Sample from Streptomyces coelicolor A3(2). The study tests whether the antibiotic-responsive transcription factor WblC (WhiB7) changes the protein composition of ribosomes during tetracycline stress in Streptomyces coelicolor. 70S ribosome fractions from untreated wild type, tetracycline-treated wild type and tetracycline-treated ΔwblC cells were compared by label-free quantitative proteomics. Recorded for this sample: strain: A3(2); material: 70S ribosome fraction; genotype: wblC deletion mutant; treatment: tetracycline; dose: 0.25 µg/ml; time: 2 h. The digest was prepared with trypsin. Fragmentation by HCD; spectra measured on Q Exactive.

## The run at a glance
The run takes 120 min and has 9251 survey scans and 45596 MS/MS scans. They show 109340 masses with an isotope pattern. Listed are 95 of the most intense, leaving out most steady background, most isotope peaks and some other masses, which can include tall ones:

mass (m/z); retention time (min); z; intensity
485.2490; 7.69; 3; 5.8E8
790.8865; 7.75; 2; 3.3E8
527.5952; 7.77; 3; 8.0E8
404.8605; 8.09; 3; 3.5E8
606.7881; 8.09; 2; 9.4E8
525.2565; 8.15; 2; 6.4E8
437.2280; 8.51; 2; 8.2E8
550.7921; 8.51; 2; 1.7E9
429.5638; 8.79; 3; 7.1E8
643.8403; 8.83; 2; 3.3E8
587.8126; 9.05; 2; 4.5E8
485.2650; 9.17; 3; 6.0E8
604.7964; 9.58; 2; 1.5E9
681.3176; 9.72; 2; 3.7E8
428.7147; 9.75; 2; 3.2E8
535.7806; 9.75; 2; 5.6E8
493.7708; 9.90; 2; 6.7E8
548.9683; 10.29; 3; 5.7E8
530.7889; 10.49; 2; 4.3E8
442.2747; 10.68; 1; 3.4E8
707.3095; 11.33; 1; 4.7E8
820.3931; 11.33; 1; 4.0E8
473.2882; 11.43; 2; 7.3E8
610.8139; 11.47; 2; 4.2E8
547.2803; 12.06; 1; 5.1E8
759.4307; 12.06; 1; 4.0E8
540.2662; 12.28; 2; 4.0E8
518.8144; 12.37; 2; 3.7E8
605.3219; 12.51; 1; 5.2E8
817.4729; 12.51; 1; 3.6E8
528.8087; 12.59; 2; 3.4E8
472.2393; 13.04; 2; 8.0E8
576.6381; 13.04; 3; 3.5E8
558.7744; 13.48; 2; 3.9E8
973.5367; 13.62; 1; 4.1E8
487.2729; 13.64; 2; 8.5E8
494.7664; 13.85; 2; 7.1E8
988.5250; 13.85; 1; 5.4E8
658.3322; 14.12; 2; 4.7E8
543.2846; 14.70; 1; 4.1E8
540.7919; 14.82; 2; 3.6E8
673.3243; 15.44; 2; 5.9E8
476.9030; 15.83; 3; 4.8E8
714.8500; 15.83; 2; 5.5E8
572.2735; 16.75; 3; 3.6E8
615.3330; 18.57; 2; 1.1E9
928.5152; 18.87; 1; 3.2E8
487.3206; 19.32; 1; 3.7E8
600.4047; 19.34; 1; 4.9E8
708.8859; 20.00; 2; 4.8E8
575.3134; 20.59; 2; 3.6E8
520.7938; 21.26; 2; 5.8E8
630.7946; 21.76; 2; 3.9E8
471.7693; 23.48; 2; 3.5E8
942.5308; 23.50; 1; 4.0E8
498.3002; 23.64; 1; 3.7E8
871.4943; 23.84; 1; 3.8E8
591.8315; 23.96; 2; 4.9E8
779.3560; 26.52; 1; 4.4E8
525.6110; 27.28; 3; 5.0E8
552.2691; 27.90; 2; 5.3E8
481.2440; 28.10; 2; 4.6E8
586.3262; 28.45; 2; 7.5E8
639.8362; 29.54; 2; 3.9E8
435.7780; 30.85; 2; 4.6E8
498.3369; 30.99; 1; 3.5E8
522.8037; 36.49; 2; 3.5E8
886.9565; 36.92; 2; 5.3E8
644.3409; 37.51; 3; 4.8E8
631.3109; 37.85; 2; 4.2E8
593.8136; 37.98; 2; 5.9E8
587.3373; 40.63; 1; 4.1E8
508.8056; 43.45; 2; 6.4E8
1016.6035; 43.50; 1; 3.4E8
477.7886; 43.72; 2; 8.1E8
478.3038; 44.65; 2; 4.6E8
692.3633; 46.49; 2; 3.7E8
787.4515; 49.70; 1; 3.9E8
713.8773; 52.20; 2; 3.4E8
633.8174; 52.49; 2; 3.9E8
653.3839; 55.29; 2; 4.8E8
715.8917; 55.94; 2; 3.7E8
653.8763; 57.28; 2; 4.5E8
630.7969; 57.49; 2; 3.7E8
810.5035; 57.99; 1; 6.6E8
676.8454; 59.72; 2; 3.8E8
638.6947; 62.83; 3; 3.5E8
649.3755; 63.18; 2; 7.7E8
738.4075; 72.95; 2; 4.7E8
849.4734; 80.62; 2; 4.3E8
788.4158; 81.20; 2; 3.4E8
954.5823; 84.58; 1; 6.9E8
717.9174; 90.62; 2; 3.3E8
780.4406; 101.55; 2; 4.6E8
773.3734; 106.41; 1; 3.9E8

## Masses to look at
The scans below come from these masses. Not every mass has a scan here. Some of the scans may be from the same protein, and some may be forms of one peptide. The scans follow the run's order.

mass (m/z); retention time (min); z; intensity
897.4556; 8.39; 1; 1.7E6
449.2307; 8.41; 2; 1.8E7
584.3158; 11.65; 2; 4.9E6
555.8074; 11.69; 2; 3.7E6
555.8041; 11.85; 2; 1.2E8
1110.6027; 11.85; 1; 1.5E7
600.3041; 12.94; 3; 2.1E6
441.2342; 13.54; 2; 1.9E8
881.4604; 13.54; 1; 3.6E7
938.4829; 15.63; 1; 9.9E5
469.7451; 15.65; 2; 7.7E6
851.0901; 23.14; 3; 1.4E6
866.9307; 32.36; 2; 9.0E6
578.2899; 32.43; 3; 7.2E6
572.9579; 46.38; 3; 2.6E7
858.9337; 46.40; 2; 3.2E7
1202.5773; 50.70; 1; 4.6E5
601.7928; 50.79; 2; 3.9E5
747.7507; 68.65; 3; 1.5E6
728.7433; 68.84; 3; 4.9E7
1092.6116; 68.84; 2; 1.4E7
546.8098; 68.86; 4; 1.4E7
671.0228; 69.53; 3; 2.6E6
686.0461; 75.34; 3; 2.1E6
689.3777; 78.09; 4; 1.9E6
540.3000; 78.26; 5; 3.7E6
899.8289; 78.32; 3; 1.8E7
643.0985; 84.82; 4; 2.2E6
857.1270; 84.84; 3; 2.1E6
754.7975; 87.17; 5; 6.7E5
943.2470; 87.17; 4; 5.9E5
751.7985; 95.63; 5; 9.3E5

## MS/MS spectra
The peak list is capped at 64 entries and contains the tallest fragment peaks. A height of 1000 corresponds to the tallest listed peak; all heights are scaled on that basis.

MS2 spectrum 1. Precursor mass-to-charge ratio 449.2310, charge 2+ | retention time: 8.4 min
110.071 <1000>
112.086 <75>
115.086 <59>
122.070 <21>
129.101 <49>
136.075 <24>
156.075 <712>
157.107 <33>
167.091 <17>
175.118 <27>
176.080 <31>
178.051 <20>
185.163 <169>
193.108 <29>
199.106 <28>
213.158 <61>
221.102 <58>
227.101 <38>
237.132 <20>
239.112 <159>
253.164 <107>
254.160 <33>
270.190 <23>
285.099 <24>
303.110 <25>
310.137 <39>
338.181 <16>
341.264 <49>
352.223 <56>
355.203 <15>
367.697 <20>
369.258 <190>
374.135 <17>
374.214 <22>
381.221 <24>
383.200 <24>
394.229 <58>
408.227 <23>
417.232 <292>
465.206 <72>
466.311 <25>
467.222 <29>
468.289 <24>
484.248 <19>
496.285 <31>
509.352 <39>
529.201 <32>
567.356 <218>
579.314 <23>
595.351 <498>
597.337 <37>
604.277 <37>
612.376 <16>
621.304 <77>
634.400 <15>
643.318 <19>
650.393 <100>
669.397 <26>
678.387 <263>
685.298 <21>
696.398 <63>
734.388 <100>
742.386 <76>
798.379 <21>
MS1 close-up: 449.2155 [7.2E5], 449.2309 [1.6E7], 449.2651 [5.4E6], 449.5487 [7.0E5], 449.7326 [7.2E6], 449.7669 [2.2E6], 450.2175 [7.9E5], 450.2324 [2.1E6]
Fragment ions: y(1) +H 156.075 | y(2) +M(+15.99) 303.110 | y(4) +PE 529.201 | y(5) +R 685.298 | y(6) +L 798.379 | b(2) +VL 213.158 | b(3) +R 369.258 | b(4) +P 466.311 | b(5) +E 595.351 | b(6) +M(+15.99) 742.386 | y(2)-CH4SO 239.112 | y(2)-H2O 285.099 | y(4)-CH4SO 465.206 | y(5)-CH4SO 621.304 | y(6)-CH4SO 734.388 | b(6)-CH4SO 678.387 | a(2) 185.163 | a(3) 341.264 | a(5) 567.356 | p-CH4SO^2 417.232 | int PE-CO 199.106 | int PE 227.101 | int RP 254.160 | int LR 270.190 | int PEM(+15.99) 374.135 | int RPE 383.200 | int LRPE 496.285 | imm. H 110.071 | imm. R-NH3 112.086
Candidates:
1) VLRPEM(+15.99)H - 0.99

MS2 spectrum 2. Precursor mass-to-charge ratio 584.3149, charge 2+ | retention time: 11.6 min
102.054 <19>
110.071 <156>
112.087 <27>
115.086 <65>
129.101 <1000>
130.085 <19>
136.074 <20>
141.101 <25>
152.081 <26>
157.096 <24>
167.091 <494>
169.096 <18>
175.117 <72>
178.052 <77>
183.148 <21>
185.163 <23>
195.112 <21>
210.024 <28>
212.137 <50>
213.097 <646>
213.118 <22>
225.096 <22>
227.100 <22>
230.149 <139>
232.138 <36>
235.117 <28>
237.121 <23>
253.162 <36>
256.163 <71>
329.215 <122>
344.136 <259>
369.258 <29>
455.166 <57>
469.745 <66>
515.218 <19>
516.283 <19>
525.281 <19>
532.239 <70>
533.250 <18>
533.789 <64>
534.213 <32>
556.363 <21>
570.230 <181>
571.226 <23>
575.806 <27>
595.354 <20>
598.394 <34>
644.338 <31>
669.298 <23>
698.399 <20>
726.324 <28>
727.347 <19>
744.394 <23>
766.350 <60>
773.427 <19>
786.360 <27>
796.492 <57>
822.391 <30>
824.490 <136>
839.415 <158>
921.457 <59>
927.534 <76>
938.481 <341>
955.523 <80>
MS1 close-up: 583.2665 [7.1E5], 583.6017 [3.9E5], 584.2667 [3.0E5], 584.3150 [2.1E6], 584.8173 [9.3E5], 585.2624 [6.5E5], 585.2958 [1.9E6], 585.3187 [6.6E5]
Fragment ions: y(1) +H(+57.02) 213.097 | y(2) +M 344.136 | y(4) +PE 570.230 | y(5) +R 726.324 | y(6) +L 839.415 | y(7) +V 938.481 | y(7)^2 469.745 | y(8)^2 +K 533.789 | b(2) +TK 230.149 | b(3) +V 329.215 | b(5) +LR 598.394 | b(7) +PE 824.490 | b(8) +M 955.523 | y(3)-H2O 455.166 | y(6)-NH3 822.391 | y(7)-NH3 921.457 | y(8)-NH3^2 525.281 | b(2)-H2O 212.137 | b(2)-NH3 213.118 | a(7) 796.492 | a(8) 927.534 | p-NH3^2 575.806 | int PE 227.100 | int VLR 369.258 | imm. E 102.054 | imm. H 110.071 | imm. R-NH3 112.087
Candidates:
1) TKVLRPEMH(+57.02) - 0.90

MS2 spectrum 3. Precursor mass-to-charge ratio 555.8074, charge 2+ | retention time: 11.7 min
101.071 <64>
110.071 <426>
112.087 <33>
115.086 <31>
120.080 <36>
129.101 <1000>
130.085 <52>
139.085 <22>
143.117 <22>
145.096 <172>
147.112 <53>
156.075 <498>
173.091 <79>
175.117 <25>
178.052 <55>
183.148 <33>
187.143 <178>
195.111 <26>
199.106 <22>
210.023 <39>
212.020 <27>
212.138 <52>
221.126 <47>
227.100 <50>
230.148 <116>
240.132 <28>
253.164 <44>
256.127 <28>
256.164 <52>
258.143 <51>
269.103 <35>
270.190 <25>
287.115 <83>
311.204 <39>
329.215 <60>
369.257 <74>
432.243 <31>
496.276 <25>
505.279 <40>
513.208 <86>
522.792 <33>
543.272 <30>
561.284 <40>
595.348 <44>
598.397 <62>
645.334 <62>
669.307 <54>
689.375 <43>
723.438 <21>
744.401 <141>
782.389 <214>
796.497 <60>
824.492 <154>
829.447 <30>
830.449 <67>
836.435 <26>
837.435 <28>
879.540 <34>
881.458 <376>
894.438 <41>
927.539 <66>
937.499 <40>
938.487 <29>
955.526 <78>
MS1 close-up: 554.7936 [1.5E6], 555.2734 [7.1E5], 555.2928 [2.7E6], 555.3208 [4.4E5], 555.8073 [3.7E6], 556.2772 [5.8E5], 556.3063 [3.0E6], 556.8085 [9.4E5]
Against scan 2, this peptide measures about 57.01 Da lighter. The peaks in common include scan 2's b(2), b(3), b(5), b(7) and b(8). Shifted by that mass: scan 2's y(2) to 287.115, y(4) to 513.208, y(5) to 669.307, y(6) to 782.389, y(7) to 881.458.
Fragment ions: y(1) +H 156.075 | y(2) +M 287.115 | y(4) +PE 513.208 | y(5) +R 669.307 | y(6) +L 782.389 | y(7) +V 881.458 | y(8)^2 +K 505.279 | b(2) +TK 230.148 | b(3) +V 329.215 | b(5) +LR 598.397 | b(7) +PE 824.492 | b(8) +M 955.526 | y(2)-H2O 269.103 | y(8)-H2O^2 496.276 | b(2)-H2O 212.138 | b(3)-H2O 311.204 | a(7) 796.497 | a(8) 927.539 | int PE-CO 199.106 | int PE 227.100 | int LR 270.190 | int VLR 369.257 | imm. H 110.071 | imm. R-NH3 112.087
Candidates:
1) TKVLRPEMH - 0.99

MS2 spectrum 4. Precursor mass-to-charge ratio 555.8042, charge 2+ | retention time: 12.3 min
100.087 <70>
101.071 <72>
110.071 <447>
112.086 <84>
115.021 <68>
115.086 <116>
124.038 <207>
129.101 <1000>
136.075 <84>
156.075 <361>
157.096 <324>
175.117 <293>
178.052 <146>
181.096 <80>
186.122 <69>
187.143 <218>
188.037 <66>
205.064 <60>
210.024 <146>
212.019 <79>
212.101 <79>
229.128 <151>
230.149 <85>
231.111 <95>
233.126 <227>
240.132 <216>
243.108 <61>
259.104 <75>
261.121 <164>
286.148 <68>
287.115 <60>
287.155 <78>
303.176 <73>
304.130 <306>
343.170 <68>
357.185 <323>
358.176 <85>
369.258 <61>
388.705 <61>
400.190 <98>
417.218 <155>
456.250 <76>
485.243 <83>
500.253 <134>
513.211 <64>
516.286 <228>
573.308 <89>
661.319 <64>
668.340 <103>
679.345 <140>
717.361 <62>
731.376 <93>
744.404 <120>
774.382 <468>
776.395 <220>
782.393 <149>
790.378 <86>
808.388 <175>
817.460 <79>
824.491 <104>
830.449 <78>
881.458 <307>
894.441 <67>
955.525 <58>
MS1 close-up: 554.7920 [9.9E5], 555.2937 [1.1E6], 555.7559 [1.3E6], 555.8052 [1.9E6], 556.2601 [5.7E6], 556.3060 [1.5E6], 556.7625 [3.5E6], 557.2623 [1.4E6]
Same precursor as scan 3. The peaks in common include that scan's b(2), b(7), b(8), y(1), y(2), y(4), y(6) and y(7).
Fragment ions: y(1) +H 156.075 | y(2) +M 287.115 | y(4) +PE 513.211 | y(6) +LR 782.393 | y(7) +V 881.458 | b(2) +TK 230.149 | b(7) 824.491 | b(8) +M 955.525 | imm. H 110.071 | imm. R-NH3 112.086
Candidates:
1) TKVLRPEMH - 0.99

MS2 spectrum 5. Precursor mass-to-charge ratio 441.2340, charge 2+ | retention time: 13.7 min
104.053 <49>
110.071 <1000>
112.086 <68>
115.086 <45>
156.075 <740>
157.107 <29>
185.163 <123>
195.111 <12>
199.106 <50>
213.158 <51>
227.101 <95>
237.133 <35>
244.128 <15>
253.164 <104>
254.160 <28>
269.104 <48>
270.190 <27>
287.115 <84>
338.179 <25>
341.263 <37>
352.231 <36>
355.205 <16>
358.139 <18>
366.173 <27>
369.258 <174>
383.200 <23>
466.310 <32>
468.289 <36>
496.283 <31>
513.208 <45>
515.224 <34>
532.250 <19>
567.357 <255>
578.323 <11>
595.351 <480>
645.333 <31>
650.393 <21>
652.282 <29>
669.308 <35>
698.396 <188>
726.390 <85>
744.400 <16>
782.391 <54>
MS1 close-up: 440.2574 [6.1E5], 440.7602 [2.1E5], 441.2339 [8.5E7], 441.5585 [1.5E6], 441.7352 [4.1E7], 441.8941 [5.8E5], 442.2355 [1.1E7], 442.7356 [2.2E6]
Relative to scan 1, this peptide measures about 15.99 Da lighter. Recurring here: that scan's b(2), b(3), b(4), b(5) and y(1). Shifted by that mass: that scan's b(6) to 726.390, y(2) to 287.115, y(4) to 513.208, y(5) to 669.308, y(6) to 782.391.
Fragment ions: y(1) +H 156.075 | y(2) +M 287.115 | y(4) +PE 513.208 | y(5) +R 669.308 | y(6) +L 782.391 | b(2) +VL 213.158 | b(3) +R 369.258 | b(4) +P 466.310 | b(5) +E 595.351 | b(6) +M 726.390 | y(2)-H2O 269.104 | y(5)-NH3 652.282 | b(3)-NH3 352.231 | b(5)-NH3 578.323 | a(2) 185.163 | a(3) 341.263 | a(5) 567.357 | a(6) 698.396 | int PE-CO 199.106 | int PE 227.101 | int RP 254.160 | int LR 270.190 | int PEM 358.139 | int RPE 383.200 | int LRPE 496.283 | imm. M 104.053 | imm. H 110.071 | imm. R-NH3 112.086
Candidates:
1) VLRPEMH - 0.99

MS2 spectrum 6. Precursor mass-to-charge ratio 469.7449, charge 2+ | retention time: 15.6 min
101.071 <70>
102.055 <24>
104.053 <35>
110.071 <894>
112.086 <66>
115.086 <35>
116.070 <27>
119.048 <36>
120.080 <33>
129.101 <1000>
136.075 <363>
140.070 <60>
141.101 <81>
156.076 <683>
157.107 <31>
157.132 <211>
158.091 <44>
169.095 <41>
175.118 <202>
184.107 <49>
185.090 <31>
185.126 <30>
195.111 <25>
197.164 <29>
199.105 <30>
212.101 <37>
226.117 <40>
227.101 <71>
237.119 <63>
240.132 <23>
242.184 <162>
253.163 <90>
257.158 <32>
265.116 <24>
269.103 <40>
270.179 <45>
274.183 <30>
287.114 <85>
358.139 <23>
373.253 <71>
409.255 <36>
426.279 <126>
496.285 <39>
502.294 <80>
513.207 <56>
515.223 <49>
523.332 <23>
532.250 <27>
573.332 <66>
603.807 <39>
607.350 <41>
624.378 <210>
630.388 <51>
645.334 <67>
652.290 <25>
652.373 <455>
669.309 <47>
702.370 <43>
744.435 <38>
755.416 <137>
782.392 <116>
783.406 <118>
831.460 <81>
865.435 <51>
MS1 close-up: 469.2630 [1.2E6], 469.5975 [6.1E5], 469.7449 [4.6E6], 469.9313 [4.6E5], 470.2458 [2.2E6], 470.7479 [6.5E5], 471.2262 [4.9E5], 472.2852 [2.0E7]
Relative to scan 5, this peptide measures about 57.02 Da heavier. The peaks in common include scan 5's y(1), y(2), y(4), y(5) and y(6). Shifted by that mass: scan 5's b(2) to 270.179, b(3) to 426.279, b(4) to 523.332, b(5) to 652.373, b(6) to 783.406.
Fragment ions: y(1) +H 156.076 | y(2) +M 287.114 | y(4) +PE 513.207 | y(5) +R 669.309 | y(6) +L 782.392 | b(2) +(+57.02)-VL 270.179 | b(3) +R 426.279 | b(4) +P 523.332 | b(5) +E 652.373 | b(6) +M 783.406 | y(2)-H2O 269.103 | b(3)-NH3 409.255 | b(4)-H2O^2 253.163 | a(1) 129.101 | a(2) 242.184 | a(5) 624.378 | a(6) 755.416 | int PE-CO 199.105 | int PE 227.101 | int PEM 358.139 | int LRPE 496.285 | imm. E 102.055 | imm. M 104.053 | imm. H 110.071 | imm. R-NH3 112.086
Candidates:
1) (+57.02)-VLRPEMH - 0.85

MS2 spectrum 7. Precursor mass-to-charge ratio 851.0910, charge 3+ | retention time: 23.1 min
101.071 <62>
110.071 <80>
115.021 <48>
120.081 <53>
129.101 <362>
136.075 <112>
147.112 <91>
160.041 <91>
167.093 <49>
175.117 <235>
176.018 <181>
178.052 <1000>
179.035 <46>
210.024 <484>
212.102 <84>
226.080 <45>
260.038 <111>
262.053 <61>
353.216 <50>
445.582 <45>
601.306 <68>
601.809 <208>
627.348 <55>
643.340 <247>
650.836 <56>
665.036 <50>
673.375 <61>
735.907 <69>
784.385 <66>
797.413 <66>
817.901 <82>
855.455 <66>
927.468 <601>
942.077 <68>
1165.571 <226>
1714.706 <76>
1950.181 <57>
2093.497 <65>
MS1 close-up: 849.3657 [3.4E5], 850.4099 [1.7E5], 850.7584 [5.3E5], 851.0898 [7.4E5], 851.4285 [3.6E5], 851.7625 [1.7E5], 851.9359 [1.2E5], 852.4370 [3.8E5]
Fragment ions: none made
Candidates: unassigned

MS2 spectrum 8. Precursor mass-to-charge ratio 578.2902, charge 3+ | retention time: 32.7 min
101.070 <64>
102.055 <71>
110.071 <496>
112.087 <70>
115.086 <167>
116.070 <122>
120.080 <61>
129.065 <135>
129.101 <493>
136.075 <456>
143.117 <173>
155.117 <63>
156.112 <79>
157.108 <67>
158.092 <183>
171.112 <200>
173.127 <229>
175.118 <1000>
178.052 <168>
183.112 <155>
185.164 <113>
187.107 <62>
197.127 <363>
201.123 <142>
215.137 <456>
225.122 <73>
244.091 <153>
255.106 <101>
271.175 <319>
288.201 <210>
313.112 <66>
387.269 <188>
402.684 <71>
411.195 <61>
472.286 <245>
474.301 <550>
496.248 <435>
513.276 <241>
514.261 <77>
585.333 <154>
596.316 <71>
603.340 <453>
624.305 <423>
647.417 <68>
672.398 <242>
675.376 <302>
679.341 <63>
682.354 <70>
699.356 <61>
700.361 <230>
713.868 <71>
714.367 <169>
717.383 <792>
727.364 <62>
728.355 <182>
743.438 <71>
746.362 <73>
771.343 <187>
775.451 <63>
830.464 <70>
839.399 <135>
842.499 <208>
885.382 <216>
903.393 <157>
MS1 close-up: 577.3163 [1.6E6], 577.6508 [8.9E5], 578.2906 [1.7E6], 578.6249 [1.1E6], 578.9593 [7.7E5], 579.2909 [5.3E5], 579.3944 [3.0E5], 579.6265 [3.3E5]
Fragment ions: y(1) +R 175.118 | y(2) +L 288.201 | y(3) +V 387.269 | y(4) +S 474.301 | y(5) +E 603.340 | y(6) +N 717.383 | y(7) +L 830.464 | b(4) 514.261 | b(7) +QM(+15.99)N 903.393 | y(1)-H2O 157.108 | y(1)-NH3 158.092 | y(2)-NH3 271.175 | y(5)-H2O 585.333 | y(6)-NH3 700.361 | y(11)-H2O^2 679.341 | b(2)-H2O 225.122 | b(4)-H2O 496.248 | b(5)-H2O 624.305 | b(6)-H2O 771.343 | b(7)-CH4SO 839.399 | b(7)-H2O 885.382 | a(1) 102.055 | a(2) 215.137 | int SV 187.107 | int NE 244.091 | int LDRQ 513.276 | imm. Q 101.070 | imm. R-NH3 112.087
Candidates:
1) ELDRQM(+15.99)NLNESVLR - 0.99

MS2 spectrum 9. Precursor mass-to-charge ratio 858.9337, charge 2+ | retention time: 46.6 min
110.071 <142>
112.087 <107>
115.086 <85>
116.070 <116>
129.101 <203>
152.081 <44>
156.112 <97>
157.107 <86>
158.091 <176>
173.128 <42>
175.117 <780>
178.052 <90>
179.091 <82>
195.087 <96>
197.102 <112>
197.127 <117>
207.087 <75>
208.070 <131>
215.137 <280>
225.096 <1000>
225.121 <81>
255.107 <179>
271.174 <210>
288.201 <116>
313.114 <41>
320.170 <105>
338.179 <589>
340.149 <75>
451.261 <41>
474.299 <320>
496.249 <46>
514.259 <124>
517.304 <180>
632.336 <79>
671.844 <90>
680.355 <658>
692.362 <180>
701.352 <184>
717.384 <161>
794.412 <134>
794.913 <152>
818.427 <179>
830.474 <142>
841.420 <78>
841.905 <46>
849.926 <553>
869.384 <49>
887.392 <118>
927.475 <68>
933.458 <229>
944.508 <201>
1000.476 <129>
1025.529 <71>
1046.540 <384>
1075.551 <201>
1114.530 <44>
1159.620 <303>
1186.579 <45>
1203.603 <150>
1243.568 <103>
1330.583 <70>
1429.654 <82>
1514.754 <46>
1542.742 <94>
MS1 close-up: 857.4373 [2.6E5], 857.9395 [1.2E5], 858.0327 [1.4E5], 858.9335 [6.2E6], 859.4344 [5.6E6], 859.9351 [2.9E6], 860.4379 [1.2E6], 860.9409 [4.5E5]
Relative to scan 8, this peptide measures about 16.00 Da lighter. Shared peaks include scan 8's b(4), y(1), y(2), y(4), y(6) and y(7). Moved by the same mass: scan 8's b(7) to 887.392.
Fragment ions: y(1) +R 175.117 | y(2) +L 288.201 | y(4) +SV 474.299 | y(6) +NE 717.384 | y(7) +L 830.474 | y(8) +N 944.508 | y(9) +M 1075.551 | y(10) +Q 1203.603 | y(11)^2 +R 680.355 | y(13)^2 +LD 794.412 | b(4) 514.259 | b(7) +QMN 887.392 | b(8) +L 1000.476 | b(9) +N 1114.530 | b(10) +E 1243.568 | b(11) +S 1330.583 | b(12) +V 1429.654 | b(13) +L 1542.742 | y(1)-H2O 157.107 | y(1)-NH3 158.091 | y(2)-NH3 271.174 | y(8)-NH3 927.475 | y(10)-NH3 1186.579 | y(11)-NH3^2 671.844 | b(2)-H2O 225.121 | b(3)-H2O 340.149 | b(4)-H2O 496.249 | b(7)-H2O 869.384 | a(2) 215.137 | a(13) 1514.754 | p-H2O^2 849.926 | imm. R-NH3 112.087 | y(13)^2 13C 794.913
Candidates:
1) ELDRQMNLNESVLR - 0.99

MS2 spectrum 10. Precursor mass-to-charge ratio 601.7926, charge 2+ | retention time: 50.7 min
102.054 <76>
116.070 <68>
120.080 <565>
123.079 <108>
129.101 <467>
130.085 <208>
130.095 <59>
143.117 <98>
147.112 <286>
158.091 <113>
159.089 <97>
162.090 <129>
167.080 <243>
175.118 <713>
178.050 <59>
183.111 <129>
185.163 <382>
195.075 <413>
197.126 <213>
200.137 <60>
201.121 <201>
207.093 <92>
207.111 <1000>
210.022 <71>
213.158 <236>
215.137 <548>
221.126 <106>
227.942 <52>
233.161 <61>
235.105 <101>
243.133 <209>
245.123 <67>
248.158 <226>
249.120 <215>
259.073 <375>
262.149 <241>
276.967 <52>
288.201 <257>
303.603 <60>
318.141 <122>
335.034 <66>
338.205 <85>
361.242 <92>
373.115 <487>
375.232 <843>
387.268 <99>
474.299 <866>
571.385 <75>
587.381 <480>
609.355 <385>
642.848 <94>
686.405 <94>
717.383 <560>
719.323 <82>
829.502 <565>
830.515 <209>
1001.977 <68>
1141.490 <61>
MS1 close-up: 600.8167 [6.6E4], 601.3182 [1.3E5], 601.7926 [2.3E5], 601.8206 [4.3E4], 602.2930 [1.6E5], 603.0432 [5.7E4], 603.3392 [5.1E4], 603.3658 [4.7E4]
Compared with scan 8, this peptide measures about 530.28 Da lighter. The peaks in common include scan 8's y(1), y(2), y(3), y(4) and y(6). Moved by the same mass: scan 8's b(7) to 373.115 (b(3) here).
Fragment ions: y(1) +R 175.118 | y(2) +L 288.201 | y(3) +V 387.268 | y(4) +S 474.299 | y(6) +NE 717.383 | b(2) +(-17.03)-QM(+15.99) 259.073 | b(3) +N 373.115 | y(1)-NH3 158.091 | b(2)-CH4SO 195.075 | imm. E 102.054
Candidates:
1) (-17.03)-QM(+15.99)NLNESVLR - 0.99

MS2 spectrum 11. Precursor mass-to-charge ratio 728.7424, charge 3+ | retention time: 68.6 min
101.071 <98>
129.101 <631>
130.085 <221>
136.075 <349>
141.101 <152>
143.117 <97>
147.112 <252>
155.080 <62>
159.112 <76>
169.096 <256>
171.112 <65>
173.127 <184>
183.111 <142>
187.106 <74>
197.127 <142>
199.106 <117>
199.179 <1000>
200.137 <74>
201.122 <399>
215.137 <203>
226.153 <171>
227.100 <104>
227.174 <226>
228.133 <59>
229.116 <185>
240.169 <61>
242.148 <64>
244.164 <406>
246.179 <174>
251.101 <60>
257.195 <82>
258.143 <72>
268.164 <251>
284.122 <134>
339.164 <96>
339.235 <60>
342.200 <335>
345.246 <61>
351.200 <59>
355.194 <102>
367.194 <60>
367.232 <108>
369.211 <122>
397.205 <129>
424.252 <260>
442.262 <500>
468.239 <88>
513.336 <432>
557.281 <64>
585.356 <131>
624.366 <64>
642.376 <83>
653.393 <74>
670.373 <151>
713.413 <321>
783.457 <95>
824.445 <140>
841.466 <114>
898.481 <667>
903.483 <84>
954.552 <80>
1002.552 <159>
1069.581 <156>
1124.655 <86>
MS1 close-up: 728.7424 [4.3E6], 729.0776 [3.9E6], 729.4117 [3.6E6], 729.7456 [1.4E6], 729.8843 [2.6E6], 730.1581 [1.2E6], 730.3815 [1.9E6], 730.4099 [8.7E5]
Fragment ions: y(1) +K 147.112 | y(2) +V 246.179 | y(3) +V 345.246 | y(3)^2 173.127 | y(5) +PA 513.336 | y(6) +E 642.376 | y(7) +A 713.413 | y(8) +Q 841.466 | y(9) +L 954.552 | y(10) +D 1069.581 | b(2) +KK 257.195 | b(2)^2 129.101 | b(4)^2 +PE 242.148 | b(6) +GI 653.393 | b(8) +YS 903.483 | b(9) +V 1002.552 | y(1)-NH3 130.085 | y(6)-H2O 624.366 | y(8)-NH3 824.445 | b(2)-NH3 240.169 | int PAV 268.164 | int PEG 284.122 | int IDL 342.200 | int KPE 355.194 | int PAVV 367.232 | int PEGI 397.205 | imm. Q 101.071 | imm. Y 136.075
Candidates:
1) KKPEGIYSVIDLQAEPAVVK - 0.99

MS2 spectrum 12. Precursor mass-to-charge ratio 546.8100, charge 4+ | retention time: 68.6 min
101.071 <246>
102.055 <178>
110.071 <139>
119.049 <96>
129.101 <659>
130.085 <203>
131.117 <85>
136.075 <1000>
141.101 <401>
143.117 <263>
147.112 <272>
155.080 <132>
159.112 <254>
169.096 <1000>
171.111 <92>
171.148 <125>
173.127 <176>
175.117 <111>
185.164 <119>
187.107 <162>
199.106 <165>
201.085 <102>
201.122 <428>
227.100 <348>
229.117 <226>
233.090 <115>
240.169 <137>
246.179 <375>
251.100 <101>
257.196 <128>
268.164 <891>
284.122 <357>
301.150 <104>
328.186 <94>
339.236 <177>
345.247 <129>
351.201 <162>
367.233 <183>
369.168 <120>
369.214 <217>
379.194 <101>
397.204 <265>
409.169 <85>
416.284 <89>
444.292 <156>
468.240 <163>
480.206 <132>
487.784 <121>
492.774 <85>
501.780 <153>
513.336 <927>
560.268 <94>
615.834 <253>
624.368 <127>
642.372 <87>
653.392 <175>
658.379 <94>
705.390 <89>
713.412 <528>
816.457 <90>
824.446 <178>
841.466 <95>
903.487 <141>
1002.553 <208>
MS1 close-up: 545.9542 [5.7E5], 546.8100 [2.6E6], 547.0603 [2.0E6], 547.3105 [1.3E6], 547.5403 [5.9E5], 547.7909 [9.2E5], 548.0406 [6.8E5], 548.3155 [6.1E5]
Same neutral mass as scan 11, at another charge and at about the same time. Recurring here: that scan's y(1), y(2), y(3), y(3)^2, y(5), y(6), y(7) and y(8).
Fragment ions: y(1) +K 147.112 | y(2) +V 246.179 | y(3) +V 345.247 | y(3)^2 173.127 | y(4) +A 416.284 | y(5) +P 513.336 | y(6) +E 642.372 | y(7) +A 713.412 | y(8) +Q 841.466 | b(2) +KK 257.196 | b(2)^2 129.101 | b(6) 653.392 | b(7) +Y 816.457 | b(8) +S 903.487 | b(9) +V 1002.553 | b(9)^2 501.780 | b(11)^2 +ID 615.834 | y(1)-NH3 130.085 | y(6)-H2O 624.368 | y(8)-NH3 824.446 | b(2)-NH3 240.169 | b(9)-H2O^2 492.774 | int PA-CO 141.101 | int GI-CO 143.117 | int SV-CO 159.112 | int PA 169.096 | int GI 171.111 | int SV 187.107 | int PE-CO 199.106 | int AE 201.085 | int ID-CO 201.122 | int PE 227.100 | int ID 229.117 | int YS-H2O 233.090 | int YS 251.100 | int PAV 268.164 | int PEG 284.122 | int VID 328.186 | int PAVV 367.233 | int PEGI 397.204 | int PEGIY 560.268 | imm. Q 101.071 | imm. E 102.055 | imm. Y 136.075
Candidates:
1) KKPEGIYSVIDLQAEPAVVK - 0.99

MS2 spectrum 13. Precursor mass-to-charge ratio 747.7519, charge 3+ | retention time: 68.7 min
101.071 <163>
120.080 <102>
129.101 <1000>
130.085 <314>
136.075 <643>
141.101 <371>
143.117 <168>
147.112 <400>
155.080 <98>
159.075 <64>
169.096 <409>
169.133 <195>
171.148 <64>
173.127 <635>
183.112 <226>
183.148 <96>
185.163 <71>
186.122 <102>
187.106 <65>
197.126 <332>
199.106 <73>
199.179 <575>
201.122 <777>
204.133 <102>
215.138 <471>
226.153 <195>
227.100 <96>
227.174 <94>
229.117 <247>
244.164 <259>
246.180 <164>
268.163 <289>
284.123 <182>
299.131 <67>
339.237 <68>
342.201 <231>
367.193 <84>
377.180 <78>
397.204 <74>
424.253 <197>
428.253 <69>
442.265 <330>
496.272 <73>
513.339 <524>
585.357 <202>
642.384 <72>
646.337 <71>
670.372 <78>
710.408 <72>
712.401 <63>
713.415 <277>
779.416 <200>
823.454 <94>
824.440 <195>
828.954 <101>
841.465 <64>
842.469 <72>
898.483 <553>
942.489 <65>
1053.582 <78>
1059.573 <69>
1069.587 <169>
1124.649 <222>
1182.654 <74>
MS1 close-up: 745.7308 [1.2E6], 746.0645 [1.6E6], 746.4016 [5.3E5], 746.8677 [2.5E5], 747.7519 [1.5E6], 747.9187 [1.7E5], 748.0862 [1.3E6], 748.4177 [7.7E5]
Fragment ions: y(1) +K 147.112 | y(2) +V 246.180 | y(3)^2 +V 173.127 | y(5) +PA 513.339 | y(6) +E 642.384 | y(7) +A 713.415 | y(8) +Q 841.465 | y(10) +DL 1069.587 | y(11) +I 1182.654 | b(1) +(+57.02)-K 186.122 | b(6) 710.408 | b(9) +YSV 1059.573 | y(1)-H2O 129.101 | y(1)-NH3 130.085 | y(8)-H2O 823.454 | y(8)-NH3 824.440 | y(16)-H2O^2 842.469 | b(8)-H2O 942.489 | int PAV 268.163 | int PEG 284.123 | int IDL 342.201 | int PEGI 397.204 | imm. Q 101.071 | imm. Y 136.075
Candidates:
1) (+57.02)-KKPEGIYSVIDLQAEPAVVK - 0.30
2) K(+57.02)KPEGIYSVIDLQAEPAVVK - 0.20
3) KK(+57.02)PEGIYSVIDLQAEPAVVK - 0.15

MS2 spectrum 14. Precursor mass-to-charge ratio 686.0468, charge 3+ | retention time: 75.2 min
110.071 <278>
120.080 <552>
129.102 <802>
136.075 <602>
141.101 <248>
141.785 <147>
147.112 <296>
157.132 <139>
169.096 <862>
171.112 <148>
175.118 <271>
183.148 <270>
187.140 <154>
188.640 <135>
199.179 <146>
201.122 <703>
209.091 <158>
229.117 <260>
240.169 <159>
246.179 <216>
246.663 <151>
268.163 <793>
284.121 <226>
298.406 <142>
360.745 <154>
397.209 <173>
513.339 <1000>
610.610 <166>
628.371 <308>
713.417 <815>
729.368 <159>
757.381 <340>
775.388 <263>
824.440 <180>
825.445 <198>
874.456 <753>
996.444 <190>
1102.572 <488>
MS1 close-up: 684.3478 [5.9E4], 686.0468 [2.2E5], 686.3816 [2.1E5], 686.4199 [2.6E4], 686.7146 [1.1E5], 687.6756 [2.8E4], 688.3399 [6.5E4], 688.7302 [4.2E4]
Against scan 11, this peptide measures about 128.09 Da lighter. The peaks in common include scan 11's y(1), y(2), y(5) and y(7). Moved by the same mass: that scan's b(8) to 775.388 (b(7) here), b(9) to 874.456 (b(8) here).
Fragment ions: y(1) +K 147.112 | y(2) +V 246.179 | y(5) +PAV 513.339 | y(7) +AE 713.417 | b(7) 775.388 | b(8) +V 874.456 | b(10) +ID 1102.572 | y(1)-H2O 129.102 | y(8)-NH3 824.440 | b(3)-H2O^2 169.096 | b(7)-H2O 757.381 | int GI 171.112 | int ID-CO 201.122 | int ID 229.117 | int PAV 268.163 | int PEG 284.121 | int PEGI 397.209 | imm. Y 136.075
Candidates:
1) KPEGIYSVIDLQAEPAVVK - 0.90

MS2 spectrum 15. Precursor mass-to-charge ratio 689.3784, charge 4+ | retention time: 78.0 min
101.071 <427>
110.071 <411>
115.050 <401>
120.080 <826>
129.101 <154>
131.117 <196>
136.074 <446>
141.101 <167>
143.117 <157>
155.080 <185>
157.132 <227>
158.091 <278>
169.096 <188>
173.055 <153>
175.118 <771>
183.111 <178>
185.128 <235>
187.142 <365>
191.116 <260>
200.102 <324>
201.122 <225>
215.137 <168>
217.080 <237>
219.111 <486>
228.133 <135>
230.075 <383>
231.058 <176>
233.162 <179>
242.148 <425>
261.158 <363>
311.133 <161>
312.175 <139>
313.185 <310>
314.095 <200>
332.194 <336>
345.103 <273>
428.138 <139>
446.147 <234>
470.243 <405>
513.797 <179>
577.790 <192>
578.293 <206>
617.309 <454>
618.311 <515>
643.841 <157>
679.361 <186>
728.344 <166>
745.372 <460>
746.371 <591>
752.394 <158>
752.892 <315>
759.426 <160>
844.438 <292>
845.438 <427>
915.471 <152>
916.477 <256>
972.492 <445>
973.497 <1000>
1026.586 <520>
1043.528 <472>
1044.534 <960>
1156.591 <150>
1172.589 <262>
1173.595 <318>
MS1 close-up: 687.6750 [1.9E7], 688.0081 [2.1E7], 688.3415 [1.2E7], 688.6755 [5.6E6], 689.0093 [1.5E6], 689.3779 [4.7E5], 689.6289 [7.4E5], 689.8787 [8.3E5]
Fragment ions: none made
Candidates: not identified

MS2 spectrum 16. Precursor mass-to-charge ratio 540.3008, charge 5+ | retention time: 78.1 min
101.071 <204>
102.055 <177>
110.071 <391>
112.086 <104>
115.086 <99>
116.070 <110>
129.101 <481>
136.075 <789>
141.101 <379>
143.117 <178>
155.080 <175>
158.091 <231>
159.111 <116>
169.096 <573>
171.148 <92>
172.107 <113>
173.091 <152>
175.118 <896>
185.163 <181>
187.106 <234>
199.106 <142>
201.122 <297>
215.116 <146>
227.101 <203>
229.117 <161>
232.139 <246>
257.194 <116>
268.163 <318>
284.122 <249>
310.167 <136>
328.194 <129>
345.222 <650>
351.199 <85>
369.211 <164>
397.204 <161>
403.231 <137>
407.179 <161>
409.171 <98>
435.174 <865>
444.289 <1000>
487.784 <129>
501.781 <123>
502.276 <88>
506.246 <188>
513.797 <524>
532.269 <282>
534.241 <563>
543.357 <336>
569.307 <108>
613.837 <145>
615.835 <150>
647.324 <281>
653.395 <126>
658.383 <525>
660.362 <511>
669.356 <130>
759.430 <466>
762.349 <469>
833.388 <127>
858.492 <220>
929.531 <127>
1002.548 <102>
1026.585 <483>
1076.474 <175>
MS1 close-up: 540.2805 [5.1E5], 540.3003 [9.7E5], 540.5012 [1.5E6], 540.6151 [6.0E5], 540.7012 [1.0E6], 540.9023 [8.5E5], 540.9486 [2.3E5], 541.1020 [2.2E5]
Compared with scan 12, this peptide measures about 513.26 Da heavier. Shared peaks include that scan's b(2), b(2)^2, b(6), b(9), b(9)^2 and b(11)^2. Shifted by that mass: that scan's y(1) to 660.362 (y(5) here), y(2) to 759.430 (y(6) here), y(3) to 858.492 (y(7) here), y(4) to 929.531 (y(8) here), y(5) to 1026.585 (y(9) here).
Fragment ions: y(1) +R 175.118 | y(3) +LD 403.231 | y(4) +E 532.269 | y(5) +K 660.362 | y(6) +V 759.430 | y(7) +V 858.492 | y(8) +A 929.531 | y(9) +P 1026.585 | y(9)^2 513.797 | y(11)^2 +AE 613.837 | b(2) +KK 257.194 | b(2)^2 129.101 | b(6) 653.395 | b(9) +YSV 1002.548 | b(9)^2 501.781 | b(11)^2 +ID 615.835 | y(1)-NH3 158.091 | y(10)-H2O^2 569.307 | y(12)-NH3^2 669.356 | int PAV 268.163 | int PEG 284.122 | int PEGI 397.204 | imm. Q 101.071 | imm. E 102.055 | imm. R-NH3 112.086 | imm. Y 136.075
Candidates:
1) KKPEGIYSVIDLQAEPAVVKELDR - 0.99

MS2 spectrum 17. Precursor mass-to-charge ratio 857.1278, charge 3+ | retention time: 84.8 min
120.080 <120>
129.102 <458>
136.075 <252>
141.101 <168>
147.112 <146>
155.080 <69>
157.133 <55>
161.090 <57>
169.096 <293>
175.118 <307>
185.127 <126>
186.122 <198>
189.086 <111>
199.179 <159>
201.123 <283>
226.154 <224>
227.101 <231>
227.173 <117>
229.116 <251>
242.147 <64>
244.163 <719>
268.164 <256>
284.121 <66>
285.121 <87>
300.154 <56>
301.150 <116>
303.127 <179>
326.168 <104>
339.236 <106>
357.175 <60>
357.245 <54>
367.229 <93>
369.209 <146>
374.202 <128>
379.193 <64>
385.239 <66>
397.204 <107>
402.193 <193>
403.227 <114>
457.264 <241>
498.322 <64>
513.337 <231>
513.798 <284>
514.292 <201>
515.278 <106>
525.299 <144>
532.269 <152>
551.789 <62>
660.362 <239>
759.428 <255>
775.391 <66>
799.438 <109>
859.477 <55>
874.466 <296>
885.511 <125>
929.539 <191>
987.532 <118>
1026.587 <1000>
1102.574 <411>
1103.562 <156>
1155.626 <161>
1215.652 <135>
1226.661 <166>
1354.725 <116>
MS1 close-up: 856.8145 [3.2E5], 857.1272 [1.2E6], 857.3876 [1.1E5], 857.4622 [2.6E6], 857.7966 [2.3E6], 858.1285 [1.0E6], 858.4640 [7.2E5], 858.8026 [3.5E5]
Against scan 16, this peptide measures about 128.11 Da lighter. Shared peaks include scan 16's y(1), y(3), y(4), y(5), y(6), y(8), y(9) and y(9)^2. Moved by the same mass, divided by the ion's charge: scan 16's b(6) to 525.299 (b(5) here), b(11)^2 to 551.789 (b(10)^2 here).
Fragment ions: y(1) +R 175.118 | y(3) +LD 403.227 | y(4) +E 532.269 | y(5) +K 660.362 | y(6) +V 759.428 | y(8) +AV 929.539 | y(9) +P 1026.587 | y(9)^2 513.798 | y(10) +E 1155.626 | y(11) +A 1226.661 | y(12) +Q 1354.725 | b(2) +KP 226.154 | b(5) +EGI 525.299 | b(7) +YS 775.391 | b(8) +V 874.466 | b(9) +I 987.532 | b(10) +D 1102.574 | b(10)^2 551.789 | b(11) +L 1215.652 | b(3)-H2O^2 169.096 | b(7)-H2O^2 379.193 | int ID-CO 201.123 | int PE 227.101 | int ID 229.116 | int LQ 242.147 | int PAV 268.164 | int PEG 284.121 | int EGI 300.154 | int DLQ 357.175 | int PAVV 367.229 | int PEGI 397.204 | imm. Y 136.075
Candidates:
1) KPEGIYSVIDLQAEPAVVKELDR - 0.99

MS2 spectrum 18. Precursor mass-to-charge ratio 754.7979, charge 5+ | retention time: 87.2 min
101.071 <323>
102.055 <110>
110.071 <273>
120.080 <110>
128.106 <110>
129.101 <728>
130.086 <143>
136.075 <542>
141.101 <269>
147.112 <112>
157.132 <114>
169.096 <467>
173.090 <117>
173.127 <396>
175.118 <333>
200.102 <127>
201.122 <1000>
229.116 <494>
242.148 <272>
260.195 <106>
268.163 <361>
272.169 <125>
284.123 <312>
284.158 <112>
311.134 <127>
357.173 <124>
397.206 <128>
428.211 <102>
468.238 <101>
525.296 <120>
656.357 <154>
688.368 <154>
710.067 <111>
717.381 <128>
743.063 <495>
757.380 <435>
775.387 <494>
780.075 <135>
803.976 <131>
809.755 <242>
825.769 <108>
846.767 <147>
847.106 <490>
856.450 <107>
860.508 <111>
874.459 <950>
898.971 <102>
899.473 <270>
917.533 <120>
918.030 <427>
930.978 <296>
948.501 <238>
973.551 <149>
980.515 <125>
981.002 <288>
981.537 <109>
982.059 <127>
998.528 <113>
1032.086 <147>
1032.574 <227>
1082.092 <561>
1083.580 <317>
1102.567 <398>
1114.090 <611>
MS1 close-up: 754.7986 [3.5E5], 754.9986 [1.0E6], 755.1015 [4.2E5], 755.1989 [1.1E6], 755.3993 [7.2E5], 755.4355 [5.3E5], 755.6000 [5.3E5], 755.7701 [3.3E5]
Against scan 17, the neutral mass is about 1200.59 Da heavier. Recurring here: scan 17's b(5), b(7), b(8), b(10) and y(1). Shifted by that mass, divided by the ion's charge: that scan's y(9)^2 to 1114.090 (y(19)^2 here).
Fragment ions: y(1) +R 175.118 | y(6) 717.381 | y(15)^2 930.978 | y(16)^2 +V 980.515 | y(19)^2 +PAV 1114.090 | y(19)^3 743.063 | y(21)^3 +AE 809.755 | b(5) 525.296 | b(6) +Y 688.368 | b(7) +S 775.387 | b(8) +V 874.459 | b(10) +ID 1102.567 | b(16)^2 856.450 | y(19)-CH4SO^2 1082.092 | b(3)-H2O^2 169.096 | b(7)-H2O 757.380 | int PAV 268.163 | int PEG 284.123 | int DLQ 357.173 | int PEGI 397.206 | int DLQA 428.211 | imm. Q 101.071 | imm. E 102.055 | imm. Y 136.075
Candidates:
1) KPEGIYSVIDLQAEPAVVKELDRQM(+15.99)NLNESVLR - 0.90

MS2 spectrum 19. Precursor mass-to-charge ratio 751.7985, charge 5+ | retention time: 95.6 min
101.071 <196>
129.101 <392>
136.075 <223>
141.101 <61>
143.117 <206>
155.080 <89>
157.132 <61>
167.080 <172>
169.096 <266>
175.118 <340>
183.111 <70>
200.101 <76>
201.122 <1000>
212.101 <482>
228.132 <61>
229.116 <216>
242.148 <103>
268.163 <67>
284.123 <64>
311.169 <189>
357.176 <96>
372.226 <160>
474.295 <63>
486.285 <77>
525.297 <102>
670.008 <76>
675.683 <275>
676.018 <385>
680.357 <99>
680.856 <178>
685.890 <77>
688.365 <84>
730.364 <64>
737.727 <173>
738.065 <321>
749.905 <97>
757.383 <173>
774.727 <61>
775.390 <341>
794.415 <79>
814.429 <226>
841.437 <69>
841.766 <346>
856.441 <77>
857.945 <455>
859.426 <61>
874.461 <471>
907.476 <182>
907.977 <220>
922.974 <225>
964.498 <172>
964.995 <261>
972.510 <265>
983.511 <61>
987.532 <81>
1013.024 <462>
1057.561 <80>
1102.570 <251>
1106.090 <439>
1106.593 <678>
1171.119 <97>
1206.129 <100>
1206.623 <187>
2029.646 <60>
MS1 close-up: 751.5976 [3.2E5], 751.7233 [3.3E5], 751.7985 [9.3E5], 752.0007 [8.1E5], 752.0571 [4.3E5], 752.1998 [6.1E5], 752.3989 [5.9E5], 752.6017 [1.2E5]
Fragment ions: y(1) +R 175.118 | y(4) +SVL 474.295 | y(11)^2 680.357 | y(13)^2 +LD 794.415 | y(15)^2 +KE 922.974 | y(16)^2 +V 972.510 | y(18)^2 +AV 1057.561 | y(19)^2 +P 1106.090 | y(19)^3 737.727 | y(21)^2 +AE 1206.129 | b(5) 525.297 | b(6) +Y 688.365 | b(7) +S 775.390 | b(8) +V 874.461 | b(9) +I 987.532 | b(10) +D 1102.570 | b(16)^2 856.441 | b(3)-H2O^2 169.096 | b(7)-H2O 757.383 | int PAV 268.163 | int PEG 284.123 | int DLQ 357.176 | imm. Q 101.071 | imm. Y 136.075 | y(11)^2 13C 680.856 | y(19)^3 13C 738.065 | y(19)^2 13C 1106.593 | y(21)^2 13C 1206.623
Candidates:
1) KPEGIYSVIDLQAEPAVVKELDRQMNLNESVLR at M+1 - 0.95

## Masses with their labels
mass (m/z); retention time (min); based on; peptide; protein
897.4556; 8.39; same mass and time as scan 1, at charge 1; VLRPEM(+15.99)H; rpsF
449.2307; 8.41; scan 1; VLRPEM(+15.99)H; rpsF
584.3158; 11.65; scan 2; TKVLRPEMH(+57.02); rpsF
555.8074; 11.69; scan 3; TKVLRPEMH; rpsF
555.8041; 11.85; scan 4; TKVLRPEMH; rpsF
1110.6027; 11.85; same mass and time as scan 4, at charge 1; TKVLRPEMH; rpsF
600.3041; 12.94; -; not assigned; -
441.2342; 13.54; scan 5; VLRPEMH; rpsF
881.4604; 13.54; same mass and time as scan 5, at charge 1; VLRPEMH; rpsF
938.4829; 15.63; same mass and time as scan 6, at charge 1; (+57.02)-VLRPEMH; rpsF
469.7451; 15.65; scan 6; (+57.02)-VLRPEMH; rpsF
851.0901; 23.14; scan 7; not assigned; -
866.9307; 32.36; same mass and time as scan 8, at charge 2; ELDRQM(+15.99)NLNESVLR; rpsF
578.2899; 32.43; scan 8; ELDRQM(+15.99)NLNESVLR; rpsF
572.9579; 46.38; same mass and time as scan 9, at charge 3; ELDRQMNLNESVLR; rpsF
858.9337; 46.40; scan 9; ELDRQMNLNESVLR; rpsF
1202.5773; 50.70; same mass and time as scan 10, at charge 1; (-17.03)-QM(+15.99)NLNESVLR; rpsF
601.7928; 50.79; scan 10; (-17.03)-QM(+15.99)NLNESVLR; rpsF
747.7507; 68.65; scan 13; (+57.02)-KKPEGIYSVIDLQAEPAVVK (only a guess); rpsF, if the peptide is right
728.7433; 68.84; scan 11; KKPEGIYSVIDLQAEPAVVK; rpsF
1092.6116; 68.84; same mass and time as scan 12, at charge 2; KKPEGIYSVIDLQAEPAVVK; rpsF
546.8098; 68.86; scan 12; KKPEGIYSVIDLQAEPAVVK; rpsF
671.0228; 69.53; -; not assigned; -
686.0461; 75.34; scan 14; KPEGIYSVIDLQAEPAVVK; rpsF
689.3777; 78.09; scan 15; not assigned; -
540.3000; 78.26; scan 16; KKPEGIYSVIDLQAEPAVVKELDR; rpsF
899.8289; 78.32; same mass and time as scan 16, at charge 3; KKPEGIYSVIDLQAEPAVVKELDR; rpsF
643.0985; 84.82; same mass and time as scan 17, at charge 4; KPEGIYSVIDLQAEPAVVKELDR; rpsF
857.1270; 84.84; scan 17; KPEGIYSVIDLQAEPAVVKELDR; rpsF
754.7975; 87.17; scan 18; KPEGIYSVIDLQAEPAVVKELDRQM(+15.99)NLNESVLR; rpsF
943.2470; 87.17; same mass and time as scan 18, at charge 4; KPEGIYSVIDLQAEPAVVKELDRQM(+15.99)NLNESVLR; rpsF
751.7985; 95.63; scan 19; KPEGIYSVIDLQAEPAVVKELDRQMNLNESVLR at M+1; rpsF

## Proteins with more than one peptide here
- Scans 1, 2, 3, 4, 5, 6, 8, 9, 10, 11, 12, 14, 16, 17, 18 and 19: 9 peptides of Small ribosomal subunit protein bS6 (rpsF, Q9X8U2). These scans cover residues 54-96 of its 96 residues. Scan 13 may belong here too.